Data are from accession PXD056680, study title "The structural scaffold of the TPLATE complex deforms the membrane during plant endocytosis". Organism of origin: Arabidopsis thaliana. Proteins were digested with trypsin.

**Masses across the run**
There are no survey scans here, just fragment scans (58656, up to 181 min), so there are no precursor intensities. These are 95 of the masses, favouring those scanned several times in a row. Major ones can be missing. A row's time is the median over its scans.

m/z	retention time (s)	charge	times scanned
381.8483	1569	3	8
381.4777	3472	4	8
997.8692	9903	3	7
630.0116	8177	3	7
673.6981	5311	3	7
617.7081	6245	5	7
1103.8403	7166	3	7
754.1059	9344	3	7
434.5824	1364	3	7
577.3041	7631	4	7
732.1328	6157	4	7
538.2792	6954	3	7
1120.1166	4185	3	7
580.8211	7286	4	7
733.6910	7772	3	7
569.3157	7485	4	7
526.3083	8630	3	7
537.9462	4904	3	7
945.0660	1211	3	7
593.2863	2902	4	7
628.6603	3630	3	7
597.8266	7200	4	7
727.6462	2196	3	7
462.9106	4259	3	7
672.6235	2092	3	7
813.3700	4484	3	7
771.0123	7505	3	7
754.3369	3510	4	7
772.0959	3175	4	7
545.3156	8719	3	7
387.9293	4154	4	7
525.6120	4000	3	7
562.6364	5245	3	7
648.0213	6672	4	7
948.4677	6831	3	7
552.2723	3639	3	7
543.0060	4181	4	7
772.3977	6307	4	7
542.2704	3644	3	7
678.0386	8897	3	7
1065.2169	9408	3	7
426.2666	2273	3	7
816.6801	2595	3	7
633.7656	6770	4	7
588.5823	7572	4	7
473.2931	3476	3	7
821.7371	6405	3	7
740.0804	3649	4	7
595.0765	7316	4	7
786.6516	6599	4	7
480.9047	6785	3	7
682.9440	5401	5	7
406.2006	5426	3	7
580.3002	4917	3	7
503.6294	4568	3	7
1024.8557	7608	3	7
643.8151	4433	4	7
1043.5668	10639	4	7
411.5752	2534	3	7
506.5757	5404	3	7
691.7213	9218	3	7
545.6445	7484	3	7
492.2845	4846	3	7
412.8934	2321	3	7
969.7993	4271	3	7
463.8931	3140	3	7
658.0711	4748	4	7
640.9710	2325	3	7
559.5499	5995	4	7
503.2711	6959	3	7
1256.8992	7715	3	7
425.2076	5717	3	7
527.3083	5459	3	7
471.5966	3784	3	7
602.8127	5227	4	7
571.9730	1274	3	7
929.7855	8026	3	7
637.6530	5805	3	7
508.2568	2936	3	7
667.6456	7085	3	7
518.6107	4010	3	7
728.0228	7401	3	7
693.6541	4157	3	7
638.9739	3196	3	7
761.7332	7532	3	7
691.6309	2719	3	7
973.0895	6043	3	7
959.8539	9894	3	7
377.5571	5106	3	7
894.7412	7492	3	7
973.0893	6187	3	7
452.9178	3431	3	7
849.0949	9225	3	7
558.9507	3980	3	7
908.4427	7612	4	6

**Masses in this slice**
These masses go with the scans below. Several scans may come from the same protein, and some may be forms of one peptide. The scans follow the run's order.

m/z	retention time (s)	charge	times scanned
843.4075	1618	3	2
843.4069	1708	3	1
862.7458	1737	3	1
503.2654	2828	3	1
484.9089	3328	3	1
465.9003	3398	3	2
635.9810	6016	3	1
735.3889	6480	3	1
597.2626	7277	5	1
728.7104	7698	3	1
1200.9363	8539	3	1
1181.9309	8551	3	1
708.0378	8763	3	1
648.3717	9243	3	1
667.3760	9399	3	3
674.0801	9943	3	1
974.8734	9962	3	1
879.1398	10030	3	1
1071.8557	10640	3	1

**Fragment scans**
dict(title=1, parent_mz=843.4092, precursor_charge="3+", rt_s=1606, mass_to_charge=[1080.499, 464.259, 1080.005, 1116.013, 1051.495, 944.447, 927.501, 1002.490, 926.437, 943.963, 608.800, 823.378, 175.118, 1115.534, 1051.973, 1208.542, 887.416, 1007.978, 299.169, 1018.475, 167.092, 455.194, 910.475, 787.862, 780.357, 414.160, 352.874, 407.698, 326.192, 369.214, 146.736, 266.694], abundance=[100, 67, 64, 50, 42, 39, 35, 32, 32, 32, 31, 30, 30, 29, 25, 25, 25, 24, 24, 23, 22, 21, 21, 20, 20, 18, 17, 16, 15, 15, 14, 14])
Peak identities: 175.118 y1, 927.501 y8, 464.259 y8^2+, 608.800 y11^2+, 787.862 y14^2+, 823.378 y15^2+, 887.416 y16^2+, 943.963 y17^2+, 1007.978 y19^2+, 1051.495 y20^2+, 1080.005 y21^2+, 1115.534 y22^2+, 299.169 b3, 910.475 y8-NH3, 1080.499 y21^2+ isotope
Best hit: IGQAGSGALQAENDSSDQSIRPNGR [fairly high]

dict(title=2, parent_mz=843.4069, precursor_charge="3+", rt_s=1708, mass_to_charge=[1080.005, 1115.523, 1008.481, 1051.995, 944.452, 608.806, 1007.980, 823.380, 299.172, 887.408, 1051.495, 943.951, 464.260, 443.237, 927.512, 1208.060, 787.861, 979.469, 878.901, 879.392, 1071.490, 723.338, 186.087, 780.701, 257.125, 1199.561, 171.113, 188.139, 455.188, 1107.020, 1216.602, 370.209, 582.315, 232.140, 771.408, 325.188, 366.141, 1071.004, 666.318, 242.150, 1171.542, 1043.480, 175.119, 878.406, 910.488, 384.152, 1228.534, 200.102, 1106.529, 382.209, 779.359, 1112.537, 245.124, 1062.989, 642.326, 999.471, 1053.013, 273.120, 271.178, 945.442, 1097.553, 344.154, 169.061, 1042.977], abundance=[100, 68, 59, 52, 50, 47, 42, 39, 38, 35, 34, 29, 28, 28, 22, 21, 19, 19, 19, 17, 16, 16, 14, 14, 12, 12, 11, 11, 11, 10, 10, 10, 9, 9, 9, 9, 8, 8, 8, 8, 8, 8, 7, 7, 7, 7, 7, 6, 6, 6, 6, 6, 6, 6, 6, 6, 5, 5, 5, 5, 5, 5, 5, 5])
Same precursor as scan 1, but 2 min later. Shared peaks include scan 1's y14^2+, y15^2+, y16^2+, y17^2+, y19^2+, y20^2+, y21^2+ and y22^2+.
Peak identities: 175.119 y1, 232.140 y2, 443.237 y4, 927.512 y8, 464.260 y8^2+, 1216.602 y11, 608.806 y11^2+, 666.318 y12^2+, 723.338 y13^2+, 787.861 y14^2+, 823.380 y15^2+, 887.408 y16^2+, 943.951 y17^2+, 979.469 y18^2+, 1007.980 y19^2+, 1051.495 y20^2+, 1080.005 y21^2+, 1115.523 y22^2+, 1208.060 y24^2+, 171.113 b2, 299.172 b3, 370.209 b4, 642.326 b8, 582.315 y5-NH3, 910.488 y8-NH3, 1112.537 y10-NH3, 878.406 y16-H2O^2+, 878.901 y16-NH3^2+, 999.471 y19-NH3^2+, 1042.977 y20-NH3^2+, 1071.004 y21-H2O^2+, 1071.490 y21-NH3^2+, 1106.529 y22-H2O^2+, 1107.020 y22-NH3^2+, 271.178 a3, 186.087 int GQ, 200.102 int QA, 242.150 int LQ, 257.125 int GQA, 273.120 int AGSG, 344.154 int QAGS, 944.452 y17^2+ isotope, 1008.481 y19^2+ isotope, 1043.480 y20-NH3^2+ isotope, 1051.995 y20^2+ isotope
Best hit: IGQAGSGALQAENDSSDQSIRPNGR [high]

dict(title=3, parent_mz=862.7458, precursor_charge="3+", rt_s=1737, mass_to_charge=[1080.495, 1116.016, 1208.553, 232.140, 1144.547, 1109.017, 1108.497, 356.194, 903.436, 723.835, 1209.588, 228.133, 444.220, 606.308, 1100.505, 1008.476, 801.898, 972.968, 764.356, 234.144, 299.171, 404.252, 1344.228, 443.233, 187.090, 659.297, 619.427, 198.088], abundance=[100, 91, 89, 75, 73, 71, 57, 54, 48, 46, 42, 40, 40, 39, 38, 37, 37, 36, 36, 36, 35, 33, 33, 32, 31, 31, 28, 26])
Peak identities: 972.968 y18^2+, 1008.476 y19^2+, 1080.495 y21^2+, 1109.017 y22^2+, 1144.547 y23^2+, 1208.553 y24^2+, 299.171 b3, 1100.505 y22-NH3^2+
Best hit: IGQAGSGALQAENDSSDQSIGPN(deam)GRR [low]; else IGQAGSGALQAEN(deam)DSSDQSIGPNGRR [very low]
Same sequence; the site is what is uncertain.

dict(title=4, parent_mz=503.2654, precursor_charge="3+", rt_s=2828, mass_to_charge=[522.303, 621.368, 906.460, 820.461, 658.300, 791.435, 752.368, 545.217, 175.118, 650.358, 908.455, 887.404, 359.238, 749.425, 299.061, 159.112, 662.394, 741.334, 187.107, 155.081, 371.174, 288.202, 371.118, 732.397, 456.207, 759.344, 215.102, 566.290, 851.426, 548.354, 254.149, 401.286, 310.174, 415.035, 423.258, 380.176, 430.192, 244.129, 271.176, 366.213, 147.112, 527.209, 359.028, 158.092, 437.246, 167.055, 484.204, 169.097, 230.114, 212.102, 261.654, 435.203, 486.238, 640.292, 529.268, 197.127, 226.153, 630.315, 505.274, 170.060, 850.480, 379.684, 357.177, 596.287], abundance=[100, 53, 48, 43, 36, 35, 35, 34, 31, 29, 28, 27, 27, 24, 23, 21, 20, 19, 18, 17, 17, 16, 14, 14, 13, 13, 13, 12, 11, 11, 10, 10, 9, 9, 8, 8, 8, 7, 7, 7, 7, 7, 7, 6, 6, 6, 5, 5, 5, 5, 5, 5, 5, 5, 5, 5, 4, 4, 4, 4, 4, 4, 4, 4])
Peak identities: 175.118 y1, 288.202 y2, 359.238 y3, 522.303 y4, 261.654 y4^2+, 621.368 y5, 749.425 y6, 850.480 y7, 430.192 b4, 545.217 b5, 658.300 b6, 759.344 b7, 380.176 b7^2+, 887.404 b8, 158.092 y1-NH3, 271.176 y2-NH3, 505.274 y4-NH3, 732.397 y6-NH3, 169.097 b2-NH3, 527.209 b5-H2O, 640.292 b6-H2O, 741.334 b7-H2O, 371.174 b7-H2O^2+, 435.203 b8-H2O^2+, 212.102 int TQ-H2O, 230.114 int TQ
Best hit: KGEDDLTQVYALR [high]

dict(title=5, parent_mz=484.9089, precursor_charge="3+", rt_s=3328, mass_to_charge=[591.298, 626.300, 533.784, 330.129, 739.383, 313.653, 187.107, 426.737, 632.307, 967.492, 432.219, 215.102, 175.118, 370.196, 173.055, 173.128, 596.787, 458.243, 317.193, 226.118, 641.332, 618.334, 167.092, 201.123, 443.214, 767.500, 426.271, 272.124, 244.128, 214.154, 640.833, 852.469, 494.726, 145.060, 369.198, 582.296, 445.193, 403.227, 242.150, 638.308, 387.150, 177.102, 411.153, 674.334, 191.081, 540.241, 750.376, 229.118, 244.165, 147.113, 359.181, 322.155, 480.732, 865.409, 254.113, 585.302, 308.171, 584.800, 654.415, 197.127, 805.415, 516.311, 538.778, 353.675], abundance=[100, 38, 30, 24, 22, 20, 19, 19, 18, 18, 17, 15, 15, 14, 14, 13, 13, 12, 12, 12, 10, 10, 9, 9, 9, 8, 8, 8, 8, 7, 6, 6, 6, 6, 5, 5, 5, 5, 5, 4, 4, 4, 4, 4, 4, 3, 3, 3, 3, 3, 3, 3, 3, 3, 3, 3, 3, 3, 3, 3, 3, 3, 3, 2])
Peak identities: 175.118 y1, 317.193 y3, 432.219 y4, 626.300 y5, 313.653 y5^2+, 739.383 y6, 370.196 y6^2+, 852.469 y7, 426.737 y7^2+, 967.492 y8, 533.784 y9^2+, 591.298 y10^2+, 640.833 y11^2+, 173.055 b2, 272.124 b3, 387.150 b4, 582.296 y10-H2O^2+, 254.113 b3-H2O, 145.060 a2, 244.128 a3, 187.107 int VD-CO, 201.123 int DL-CO, 215.102 int VD, 229.118 int DL, 308.171 int LH(cam), 330.129 int DVD, 443.214 int DVDL
Best hit: DGVDVDLLH(cam)DAAR [fairly high]

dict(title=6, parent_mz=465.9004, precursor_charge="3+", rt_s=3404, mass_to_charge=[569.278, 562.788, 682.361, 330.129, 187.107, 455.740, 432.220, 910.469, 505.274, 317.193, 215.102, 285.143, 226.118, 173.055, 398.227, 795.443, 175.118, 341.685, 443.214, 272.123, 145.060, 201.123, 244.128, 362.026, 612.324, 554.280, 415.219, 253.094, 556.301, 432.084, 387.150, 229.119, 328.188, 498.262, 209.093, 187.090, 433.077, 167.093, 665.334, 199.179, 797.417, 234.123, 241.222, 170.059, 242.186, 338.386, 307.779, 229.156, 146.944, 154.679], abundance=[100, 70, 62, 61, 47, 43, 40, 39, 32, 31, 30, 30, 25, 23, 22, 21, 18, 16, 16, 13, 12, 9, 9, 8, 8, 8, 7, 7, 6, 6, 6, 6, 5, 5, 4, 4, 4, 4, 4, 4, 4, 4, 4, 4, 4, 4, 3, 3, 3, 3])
Compared with scan 5, this peptide measures about 57.03 Da lighter. Shared peaks include that scan's b2, b3, b4, y1, y3 and y4. Moved by the same mass, divided by the ion's charge: that scan's y5 to 569.278, y5^2+ to 285.143, y6 to 682.361, y6^2+ to 341.685, y7 to 795.443.
Peak identities: 175.118 y1, 317.193 y3, 432.220 y4, 569.278 y5, 285.143 y5^2+, 682.361 y6, 341.685 y6^2+, 795.443 y7, 398.227 y7^2+, 910.469 y8, 455.740 y8^2+, 505.274 y9^2+, 562.788 y10^2+, 612.324 y11^2+, 173.055 b2, 272.123 b3, 387.150 b4, 665.334 y6-NH3, 145.060 a2, 244.128 a3, 187.107 int VD-CO, 201.123 int DL-CO, 215.102 int VD, 229.119 int DL, 253.094 int HD, 328.188 int VDL, 330.129 int DVD, 443.214 int DVDL
Best hit: DGVDVDLLHDAAR [high]

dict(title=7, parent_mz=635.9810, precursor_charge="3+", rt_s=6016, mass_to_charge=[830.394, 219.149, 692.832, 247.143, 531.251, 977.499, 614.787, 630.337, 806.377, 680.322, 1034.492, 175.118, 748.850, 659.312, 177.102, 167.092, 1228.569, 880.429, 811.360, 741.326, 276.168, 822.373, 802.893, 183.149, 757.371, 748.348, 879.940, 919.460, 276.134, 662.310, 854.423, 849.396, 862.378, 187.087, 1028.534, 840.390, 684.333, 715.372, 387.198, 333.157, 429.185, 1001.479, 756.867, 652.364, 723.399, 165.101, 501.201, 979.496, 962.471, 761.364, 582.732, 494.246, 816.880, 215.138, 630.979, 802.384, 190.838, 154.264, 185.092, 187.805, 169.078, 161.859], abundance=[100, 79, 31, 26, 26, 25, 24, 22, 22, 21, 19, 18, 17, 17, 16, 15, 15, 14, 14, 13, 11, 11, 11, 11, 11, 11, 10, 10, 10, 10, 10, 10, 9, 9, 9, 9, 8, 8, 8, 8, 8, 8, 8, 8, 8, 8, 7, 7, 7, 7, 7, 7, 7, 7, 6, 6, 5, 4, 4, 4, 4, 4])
Peak identities: 175.118 y1, 387.198 y3, 531.251 y5, 659.312 y6, 806.377 y7, 919.460 y8, 1034.492 y9, 1228.569 y10, 614.787 y10^2+, 692.832 y12^2+, 756.867 y13^2+, 830.394 y14^2+, 247.143 b2, 748.348 y13-NH3^2+, 854.423 b7-H2O, 219.149 a2, 185.092 int SP, 276.134 int FQ, 333.157 int FQG, 748.850 y13-NH3^2+ isotope, 757.371 y13^2+ isotope
Best hit: FVFQGVH(cam)DIFQGSPDR [fairly high]

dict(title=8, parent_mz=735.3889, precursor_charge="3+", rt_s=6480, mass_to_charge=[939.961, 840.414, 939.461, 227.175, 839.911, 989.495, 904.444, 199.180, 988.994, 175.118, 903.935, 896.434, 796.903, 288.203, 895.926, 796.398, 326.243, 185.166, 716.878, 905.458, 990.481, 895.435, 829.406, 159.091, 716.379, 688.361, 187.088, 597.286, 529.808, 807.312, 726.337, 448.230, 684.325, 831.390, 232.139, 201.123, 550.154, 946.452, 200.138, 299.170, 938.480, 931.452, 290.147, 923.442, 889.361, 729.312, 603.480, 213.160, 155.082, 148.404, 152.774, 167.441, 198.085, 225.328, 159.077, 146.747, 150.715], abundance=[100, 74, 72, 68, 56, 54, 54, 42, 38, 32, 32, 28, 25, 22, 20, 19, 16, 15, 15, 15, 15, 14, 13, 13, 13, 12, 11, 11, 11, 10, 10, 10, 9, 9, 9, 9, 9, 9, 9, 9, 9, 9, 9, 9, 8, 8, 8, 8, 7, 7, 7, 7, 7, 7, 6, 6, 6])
Peak identities: 175.118 y1, 288.203 y2, 716.379 y12^2+, 796.398 y13^2+, 839.911 y14^2+, 903.935 y15^2+, 939.461 y16^2+, 988.994 y17^2+, 227.175 b2, 326.243 b3, 831.390 y14-NH3^2+, 895.435 y15-NH3^2+, 199.180 a2, 299.170 int VAQ, 716.878 y12^2+ isotope, 796.903 y13^2+ isotope, 840.414 y14^2+ isotope, 904.444 y15^2+ isotope, 939.961 y16^2+ isotope, 989.495 y17^2+ isotope
Best hit: LLVAQSC(cam)GELAEYVRPEIR isolated at M+1 [fairly high]

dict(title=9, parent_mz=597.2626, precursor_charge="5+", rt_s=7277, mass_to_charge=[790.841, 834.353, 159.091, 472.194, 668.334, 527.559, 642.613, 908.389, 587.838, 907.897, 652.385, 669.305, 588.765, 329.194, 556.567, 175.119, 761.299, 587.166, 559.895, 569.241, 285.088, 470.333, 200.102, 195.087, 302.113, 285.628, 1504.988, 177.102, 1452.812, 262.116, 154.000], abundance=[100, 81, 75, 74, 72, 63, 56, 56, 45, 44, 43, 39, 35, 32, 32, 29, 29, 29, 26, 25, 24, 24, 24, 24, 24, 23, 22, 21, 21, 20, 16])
Peak identities: 175.119 y1, 761.299 y6, 790.841 y13^2+, 527.559 y13^3+, 834.353 y14^2+, 556.567 y14^3+, 907.897 y15^2+, 195.087 b2, 472.194 b4, 569.241 b5, 200.102 int AQ, 302.113 int WD, 159.091 imm W
Best hit: GHNYPVWDAQFSPFGHYFASC(cam)SHDR [fairly high]

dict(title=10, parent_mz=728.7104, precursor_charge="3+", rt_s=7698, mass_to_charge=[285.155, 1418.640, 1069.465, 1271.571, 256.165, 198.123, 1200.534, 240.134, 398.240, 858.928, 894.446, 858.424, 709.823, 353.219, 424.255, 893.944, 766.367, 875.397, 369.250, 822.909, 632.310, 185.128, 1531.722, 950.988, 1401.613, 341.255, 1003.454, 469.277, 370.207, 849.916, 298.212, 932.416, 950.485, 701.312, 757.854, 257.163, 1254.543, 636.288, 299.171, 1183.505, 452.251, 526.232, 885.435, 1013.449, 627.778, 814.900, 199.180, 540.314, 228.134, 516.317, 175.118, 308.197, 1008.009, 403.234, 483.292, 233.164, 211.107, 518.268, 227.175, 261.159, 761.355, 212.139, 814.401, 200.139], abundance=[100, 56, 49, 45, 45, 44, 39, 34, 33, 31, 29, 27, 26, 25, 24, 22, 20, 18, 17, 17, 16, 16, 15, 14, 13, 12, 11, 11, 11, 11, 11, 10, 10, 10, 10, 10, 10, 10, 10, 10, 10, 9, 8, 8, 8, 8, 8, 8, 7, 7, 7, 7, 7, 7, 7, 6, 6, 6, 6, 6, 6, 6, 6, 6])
Peak identities: none
Best hit: none found

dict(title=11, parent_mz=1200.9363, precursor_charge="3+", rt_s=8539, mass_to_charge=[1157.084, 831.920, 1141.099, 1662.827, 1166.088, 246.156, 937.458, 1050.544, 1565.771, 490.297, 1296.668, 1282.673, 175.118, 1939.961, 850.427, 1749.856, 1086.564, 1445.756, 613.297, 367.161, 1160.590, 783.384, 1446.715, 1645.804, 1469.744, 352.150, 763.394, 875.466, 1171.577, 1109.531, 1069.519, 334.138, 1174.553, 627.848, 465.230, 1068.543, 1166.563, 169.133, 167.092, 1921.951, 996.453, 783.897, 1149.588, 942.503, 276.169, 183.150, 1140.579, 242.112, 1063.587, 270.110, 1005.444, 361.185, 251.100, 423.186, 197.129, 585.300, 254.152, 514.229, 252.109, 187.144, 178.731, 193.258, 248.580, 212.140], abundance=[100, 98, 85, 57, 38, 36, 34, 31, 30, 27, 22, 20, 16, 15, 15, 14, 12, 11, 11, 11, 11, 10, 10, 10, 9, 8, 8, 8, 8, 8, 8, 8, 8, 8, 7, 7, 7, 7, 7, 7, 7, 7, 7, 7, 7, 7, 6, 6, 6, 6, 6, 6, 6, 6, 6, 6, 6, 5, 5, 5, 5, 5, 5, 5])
Peak identities: 175.118 y1, 490.297 y4, 763.394 y7, 850.427 y8, 937.458 y9, 1050.544 y10, 1149.588 y11, 1296.668 y12, 1565.771 y15, 783.384 y15^2+, 1662.827 y16, 831.920 y16^2+, 1749.856 y17, 251.100 b2, 352.150 b3, 465.230 b4, 942.503 b8, 1086.564 b10, 1282.673 b12, 1445.756 b13, 1645.804 y16-NH3, 1069.519 y21-H2O^2+, 334.138 b3-H2O, 1068.543 b10-H2O, 169.133 int PV-CO, 197.129 int PV, 242.112 int SGP, 252.109 int GH(cam), 254.152 int GPV, 270.110 int PGD, 367.161 int PPGD, 423.186 int YSAT, 514.229 int PPGDF, 613.297 int PPGDFV
Best hit: SYTLLLGH(cam)SGPVYSATFSPPGDFVLSSSADTTIR [medium]

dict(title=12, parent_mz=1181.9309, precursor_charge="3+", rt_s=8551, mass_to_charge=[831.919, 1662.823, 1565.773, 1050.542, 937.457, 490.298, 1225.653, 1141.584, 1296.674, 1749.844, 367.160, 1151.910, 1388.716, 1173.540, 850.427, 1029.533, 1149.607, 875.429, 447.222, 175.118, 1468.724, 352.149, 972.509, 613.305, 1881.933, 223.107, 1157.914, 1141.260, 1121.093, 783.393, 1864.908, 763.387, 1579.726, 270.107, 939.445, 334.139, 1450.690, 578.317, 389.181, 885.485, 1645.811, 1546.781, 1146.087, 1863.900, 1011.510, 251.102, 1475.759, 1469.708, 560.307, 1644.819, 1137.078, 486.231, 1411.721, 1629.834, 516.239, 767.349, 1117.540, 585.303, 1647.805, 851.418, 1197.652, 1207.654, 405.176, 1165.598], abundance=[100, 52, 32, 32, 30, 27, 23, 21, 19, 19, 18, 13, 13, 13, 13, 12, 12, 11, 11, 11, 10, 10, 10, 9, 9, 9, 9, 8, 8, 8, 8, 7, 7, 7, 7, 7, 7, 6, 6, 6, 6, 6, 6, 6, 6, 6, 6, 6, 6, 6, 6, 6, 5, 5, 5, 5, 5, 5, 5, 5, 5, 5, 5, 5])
Peak identities: 175.118 y1, 490.298 y4, 763.387 y7, 850.427 y8, 937.457 y9, 1050.542 y10, 1149.607 y11, 1296.674 y12, 1468.724 y14, 1565.773 y15, 783.393 y15^2+, 1662.823 y16, 831.919 y16^2+, 1749.844 y17, 875.429 y17^2+, 251.102 b2, 352.149 b3, 578.317 b5, 885.485 b8, 972.509 b9, 1029.533 b10, 1225.653 b12, 1388.716 b13, 1475.759 b14, 1546.781 b15, 1881.933 b18, 1644.819 y16-H2O, 1645.811 y16-NH3, 334.139 b3-H2O, 447.222 b4-H2O, 560.307 b5-H2O, 1011.510 b10-H2O, 1207.654 b12-H2O, 1629.834 b16-H2O, 1863.900 b18-H2O, 223.107 a2, 1197.652 a12, 270.107 int PGD, 367.160 int PPGD, 1864.908 b18-H2O isotope
Best hit: SYTLLLGHSGPVYSATFSPPGDFVLSSSADTTIR [high]

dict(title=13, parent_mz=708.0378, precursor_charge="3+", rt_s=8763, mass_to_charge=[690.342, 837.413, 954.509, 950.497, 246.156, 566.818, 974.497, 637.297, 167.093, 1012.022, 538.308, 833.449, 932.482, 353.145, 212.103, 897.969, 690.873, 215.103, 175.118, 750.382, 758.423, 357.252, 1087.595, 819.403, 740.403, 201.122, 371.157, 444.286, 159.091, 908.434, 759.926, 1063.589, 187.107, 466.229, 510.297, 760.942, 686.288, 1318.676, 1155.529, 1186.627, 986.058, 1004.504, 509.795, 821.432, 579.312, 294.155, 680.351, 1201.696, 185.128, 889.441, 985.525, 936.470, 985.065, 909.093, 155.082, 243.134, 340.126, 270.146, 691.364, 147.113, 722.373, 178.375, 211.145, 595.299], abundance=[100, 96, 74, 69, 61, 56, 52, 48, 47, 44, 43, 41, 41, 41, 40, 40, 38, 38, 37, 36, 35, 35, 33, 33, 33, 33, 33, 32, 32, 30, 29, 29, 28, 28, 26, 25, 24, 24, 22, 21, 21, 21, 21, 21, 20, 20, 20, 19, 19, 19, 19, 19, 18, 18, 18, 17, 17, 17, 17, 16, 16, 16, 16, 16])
Peak identities: 147.113 y1, 357.252 y3, 444.286 y4, 758.423 y7, 974.497 y9, 1087.595 y10, 690.873 y12^2+, 740.403 y13^2+, 833.449 y14^2+, 897.969 y15^2+, 954.509 y16^2+, 1012.022 y17^2+, 215.103 b2, 936.470 b7, 889.441 y15-NH3^2+, 187.107 a2, 159.091 imm W
Best hit: VDLEWVH(cam)VLSEGWASPLK [fairly high]

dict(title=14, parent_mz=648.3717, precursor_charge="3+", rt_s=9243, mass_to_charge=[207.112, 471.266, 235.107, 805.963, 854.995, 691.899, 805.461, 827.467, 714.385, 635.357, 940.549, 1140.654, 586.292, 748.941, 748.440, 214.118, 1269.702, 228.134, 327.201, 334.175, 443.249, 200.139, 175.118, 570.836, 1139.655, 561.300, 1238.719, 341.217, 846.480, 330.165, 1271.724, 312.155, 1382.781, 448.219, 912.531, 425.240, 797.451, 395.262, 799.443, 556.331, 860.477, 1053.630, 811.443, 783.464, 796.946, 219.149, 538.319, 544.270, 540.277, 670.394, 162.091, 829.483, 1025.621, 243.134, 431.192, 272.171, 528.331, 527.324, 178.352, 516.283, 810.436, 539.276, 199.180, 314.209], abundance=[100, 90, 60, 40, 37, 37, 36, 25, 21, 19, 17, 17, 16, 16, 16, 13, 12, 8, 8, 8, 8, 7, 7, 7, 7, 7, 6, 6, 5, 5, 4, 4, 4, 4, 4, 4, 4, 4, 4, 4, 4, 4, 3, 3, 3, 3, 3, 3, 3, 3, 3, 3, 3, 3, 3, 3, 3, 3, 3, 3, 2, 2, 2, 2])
Peak identities: 175.118 y1, 471.266 y4, 586.292 y5, 714.385 y6, 827.467 y7, 940.549 y8, 1053.630 y9, 527.324 y9^2+, 1140.654 y10, 570.836 y10^2+, 1269.702 y11, 635.357 y11^2+, 1382.781 y12, 691.899 y12^2+, 748.440 y13^2+, 805.461 y14^2+, 854.995 y15^2+, 235.107 b2, 334.175 b3, 448.219 b4, 561.300 b5, 810.436 y7-NH3, 796.946 y14-NH3^2+, 846.480 y15-NH3^2+, 431.192 b4-NH3, 544.270 b5-NH3, 670.394 b12-H2O^2+, 207.112 a2, 200.139 int NL-CO, 214.118 int VN, 228.134 int NL, 243.134 int IE, 312.155 int IES-H2O, 327.201 int VNL, 330.165 int IES, 341.217 int NLI, 443.249 int LIES, 748.941 y13^2+ isotope, 797.451 y14-NH3^2+ isotope, 805.963 y14^2+ isotope
Best hit: SFVNLIESLLIKDPAQR [high]

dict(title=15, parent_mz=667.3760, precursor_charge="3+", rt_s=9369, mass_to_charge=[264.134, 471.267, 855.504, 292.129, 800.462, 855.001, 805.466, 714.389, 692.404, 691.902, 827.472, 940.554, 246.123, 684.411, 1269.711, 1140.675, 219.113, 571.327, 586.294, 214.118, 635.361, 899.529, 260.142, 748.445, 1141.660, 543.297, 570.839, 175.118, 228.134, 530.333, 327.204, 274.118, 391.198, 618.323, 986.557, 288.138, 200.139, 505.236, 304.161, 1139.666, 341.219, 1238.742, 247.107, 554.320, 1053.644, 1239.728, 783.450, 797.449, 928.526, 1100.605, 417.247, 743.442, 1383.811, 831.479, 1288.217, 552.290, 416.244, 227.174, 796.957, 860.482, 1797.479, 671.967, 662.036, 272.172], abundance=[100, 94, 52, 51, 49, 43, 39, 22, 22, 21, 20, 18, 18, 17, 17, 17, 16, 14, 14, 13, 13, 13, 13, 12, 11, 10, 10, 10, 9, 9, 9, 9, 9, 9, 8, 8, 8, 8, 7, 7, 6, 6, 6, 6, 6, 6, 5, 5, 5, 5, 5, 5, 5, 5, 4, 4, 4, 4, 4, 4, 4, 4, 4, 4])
Compared with scan 14, the neutral mass is about 57.01 Da heavier. Recurring here: scan 14's y10, y10^2+, y11, y11^2+, y12^2+, y13^2+, y14^2+ and y15^2+. Moved by the same mass: that scan's b3 to 391.198, b4 to 505.236, b5 to 618.323.
Peak identities: 175.118 y1, 471.267 y4, 586.294 y5, 714.389 y6, 827.472 y7, 940.554 y8, 1053.644 y9, 1140.675 y10, 570.839 y10^2+, 1269.711 y11, 635.361 y11^2+, 691.902 y12^2+, 748.445 y13^2+, 805.466 y14^2+, 855.001 y15^2+, 928.526 y16^2+, 292.129 b2, 391.198 b3, 505.236 b4, 618.323 b5, 796.957 y14-NH3^2+, 274.118 b2-H2O, 264.134 a2, 200.139 int NL-CO, 214.118 int VN, 227.174 int LI, 228.134 int NL, 327.204 int VNL, 341.219 int NLI, 692.404 y12^2+ isotope, 855.504 y15^2+ isotope
Best hit: (cam)-SFVNLIESLLIKDPAQR [medium]

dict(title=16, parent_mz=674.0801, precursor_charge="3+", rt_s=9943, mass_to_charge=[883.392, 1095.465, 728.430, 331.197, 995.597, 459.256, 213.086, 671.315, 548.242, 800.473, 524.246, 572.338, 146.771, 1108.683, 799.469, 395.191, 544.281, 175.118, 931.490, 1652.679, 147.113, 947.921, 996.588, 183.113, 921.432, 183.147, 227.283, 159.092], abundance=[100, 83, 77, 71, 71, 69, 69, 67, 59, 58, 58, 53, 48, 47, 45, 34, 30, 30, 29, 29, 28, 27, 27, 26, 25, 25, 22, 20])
Peak identities: 147.113 y1, 331.197 y3, 459.256 y5, 572.338 y6, 728.430 y8, 799.469 y9, 995.597 b9, 1108.683 b10
Best hit: LATLC(cam)ILPLLLAGVLGAPSK [fairly high]

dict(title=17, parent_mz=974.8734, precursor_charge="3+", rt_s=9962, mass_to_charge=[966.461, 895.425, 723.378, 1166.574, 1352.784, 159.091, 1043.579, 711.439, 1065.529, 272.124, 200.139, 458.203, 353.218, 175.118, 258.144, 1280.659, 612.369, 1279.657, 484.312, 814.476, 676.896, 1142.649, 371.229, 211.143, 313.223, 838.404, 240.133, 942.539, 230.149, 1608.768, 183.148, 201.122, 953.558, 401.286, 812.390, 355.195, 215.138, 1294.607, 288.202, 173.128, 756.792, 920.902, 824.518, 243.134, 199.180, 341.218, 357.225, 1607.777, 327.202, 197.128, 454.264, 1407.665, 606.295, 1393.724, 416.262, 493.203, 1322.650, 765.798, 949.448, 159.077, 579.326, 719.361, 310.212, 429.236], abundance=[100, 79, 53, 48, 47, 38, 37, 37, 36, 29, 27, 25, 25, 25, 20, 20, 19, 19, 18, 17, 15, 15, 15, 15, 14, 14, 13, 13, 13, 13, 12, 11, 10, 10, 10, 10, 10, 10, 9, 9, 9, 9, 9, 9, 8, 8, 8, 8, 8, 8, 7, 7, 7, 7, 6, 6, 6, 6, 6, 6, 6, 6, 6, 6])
Peak identities: 175.118 y1, 288.202 y2, 401.286 y3, 814.476 y7, 942.539 y8, 1043.579 y9, 1142.649 y10, 1352.784 y12, 676.896 y12^2+, 258.144 b2, 371.229 b3, 484.312 b4, 612.369 b5, 711.439 b6, 824.518 b7, 953.558 b8, 240.133 b2-H2O, 353.218 b3-H2O, 230.149 a2, 310.212 int PLV, 341.218 int LQV
Best hit: (cam)-VTLLQVLEC(cam)ITGDAPLVTQNGEIIIR [medium]

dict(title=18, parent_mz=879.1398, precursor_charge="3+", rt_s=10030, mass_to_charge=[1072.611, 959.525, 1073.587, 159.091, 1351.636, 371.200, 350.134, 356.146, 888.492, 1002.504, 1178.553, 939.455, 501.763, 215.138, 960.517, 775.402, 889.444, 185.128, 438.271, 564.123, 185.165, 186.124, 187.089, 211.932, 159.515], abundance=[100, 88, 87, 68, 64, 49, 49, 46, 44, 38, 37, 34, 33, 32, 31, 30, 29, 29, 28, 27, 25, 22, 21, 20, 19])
Peak identities: 371.200 y3, 775.402 y6, 888.492 y7, 959.525 y8, 1072.611 y9, 889.444 b8, 1002.504 b9, 1351.636 b12, 185.128 int LA, 350.134 int AYD, 356.146 int PEE
Best hit: LPEESIYGLAYDLVIALQYLHSK [fairly high]

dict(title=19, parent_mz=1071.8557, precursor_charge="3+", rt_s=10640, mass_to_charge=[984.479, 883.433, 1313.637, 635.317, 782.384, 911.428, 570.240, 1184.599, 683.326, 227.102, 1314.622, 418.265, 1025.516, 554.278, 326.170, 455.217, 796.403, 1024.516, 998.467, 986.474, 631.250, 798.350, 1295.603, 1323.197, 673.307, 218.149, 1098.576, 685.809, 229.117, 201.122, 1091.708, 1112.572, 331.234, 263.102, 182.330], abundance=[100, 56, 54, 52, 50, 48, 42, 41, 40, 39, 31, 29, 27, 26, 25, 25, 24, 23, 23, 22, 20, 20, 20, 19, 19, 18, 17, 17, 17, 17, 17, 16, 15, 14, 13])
Peak identities: 218.149 y2, 331.234 y3, 418.265 y4, 635.317 y6, 782.384 y7, 883.433 y8, 984.479 y9, 1184.599 y11, 1313.637 y12, 229.117 b2, 326.170 b3, 455.217 b4, 554.278 b5, 683.326 b6, 798.350 b7, 911.428 b8, 1024.516 b9, 201.122 a2, 227.102 int PE, 263.102 int DF, 570.240 int PEVED, 1025.516 b9 isotope
Best hit: LDPEVEDILSDIAEDFVESITTFGC(cam)SLAK [high]

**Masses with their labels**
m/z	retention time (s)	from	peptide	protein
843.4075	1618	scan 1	IGQAGSGALQAENDSSDQSIRPNGR	a variant or close relative of TAF5
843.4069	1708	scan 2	IGQAGSGALQAENDSSDQSIRPNGR	a variant or close relative of TAF5
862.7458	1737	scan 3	IGQAGSGALQAENDSSDQSIGPN(deam)GRR (only a guess)	TAF5, if the peptide is right
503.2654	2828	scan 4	KGEDDLTQVYALR	RUK
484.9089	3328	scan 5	DGVDVDLLH(cam)DAAR	LSM2
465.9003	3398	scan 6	DGVDVDLLHDAAR	LSM2
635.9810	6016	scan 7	FVFQGVH(cam)DIFQGSPDR	CobW C-terminal domain-containing protein (A0A654ESB2)
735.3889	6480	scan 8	LLVAQSC(cam)GELAEYVRPEIR isolated at M+1	Uncharacterized protein T21H19_130 (Q9LF07)
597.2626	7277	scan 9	GHNYPVWDAQFSPFGHYFASC(cam)SHDR	TAF5
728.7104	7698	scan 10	no label	-
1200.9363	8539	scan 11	SYTLLLGH(cam)SGPVYSATFSPPGDFVLSSSADTTIR (uncertain)	TAF5, if the peptide is right
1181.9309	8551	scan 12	SYTLLLGHSGPVYSATFSPPGDFVLSSSADTTIR	TAF5
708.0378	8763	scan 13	VDLEWVH(cam)VLSEGWASPLK	APS4
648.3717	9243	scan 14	SFVNLIESLLIKDPAQR	RUK
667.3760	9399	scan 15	(cam)-SFVNLIESLLIKDPAQR (uncertain)	RUK, if the peptide is right
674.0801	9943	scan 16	LATLC(cam)ILPLLLAGVLGAPSK	Uncharacterized protein T21H19_130 (Q9LF07)
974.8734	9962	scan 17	(cam)-VTLLQVLEC(cam)ITGDAPLVTQNGEIIIR (uncertain)	RUK, if the peptide is right
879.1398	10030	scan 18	LPEESIYGLAYDLVIALQYLHSK	RUK
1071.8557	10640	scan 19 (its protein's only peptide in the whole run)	LDPEVEDILSDIAEDFVESITTFGC(cam)SLAK	TAF12 (rests on one peptide)

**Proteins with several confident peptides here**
- Scans 1, 2, 9 and 12: 3 peptides of Transcription initiation factor TFIID subunit 5 (TAF5, Q6S7B0) or of its close relatives. Scans 3 and 11 may belong here too.
- Scans 4, 14 and 18: 3 peptides of Serine/threonine-protein kinase RUNKEL (RUK, F4JY37). These scans cover residues 93-115, 225-241 and 714-726 of its 1366 residues. Scans 15 and 17 may belong here too.
- Scans 8 and 16: 2 peptides of Uncharacterized protein T21H19_130 (T21H19_130, Q9LF07). These scans cover residues 559-577 and 838-857 of its 1189 residues.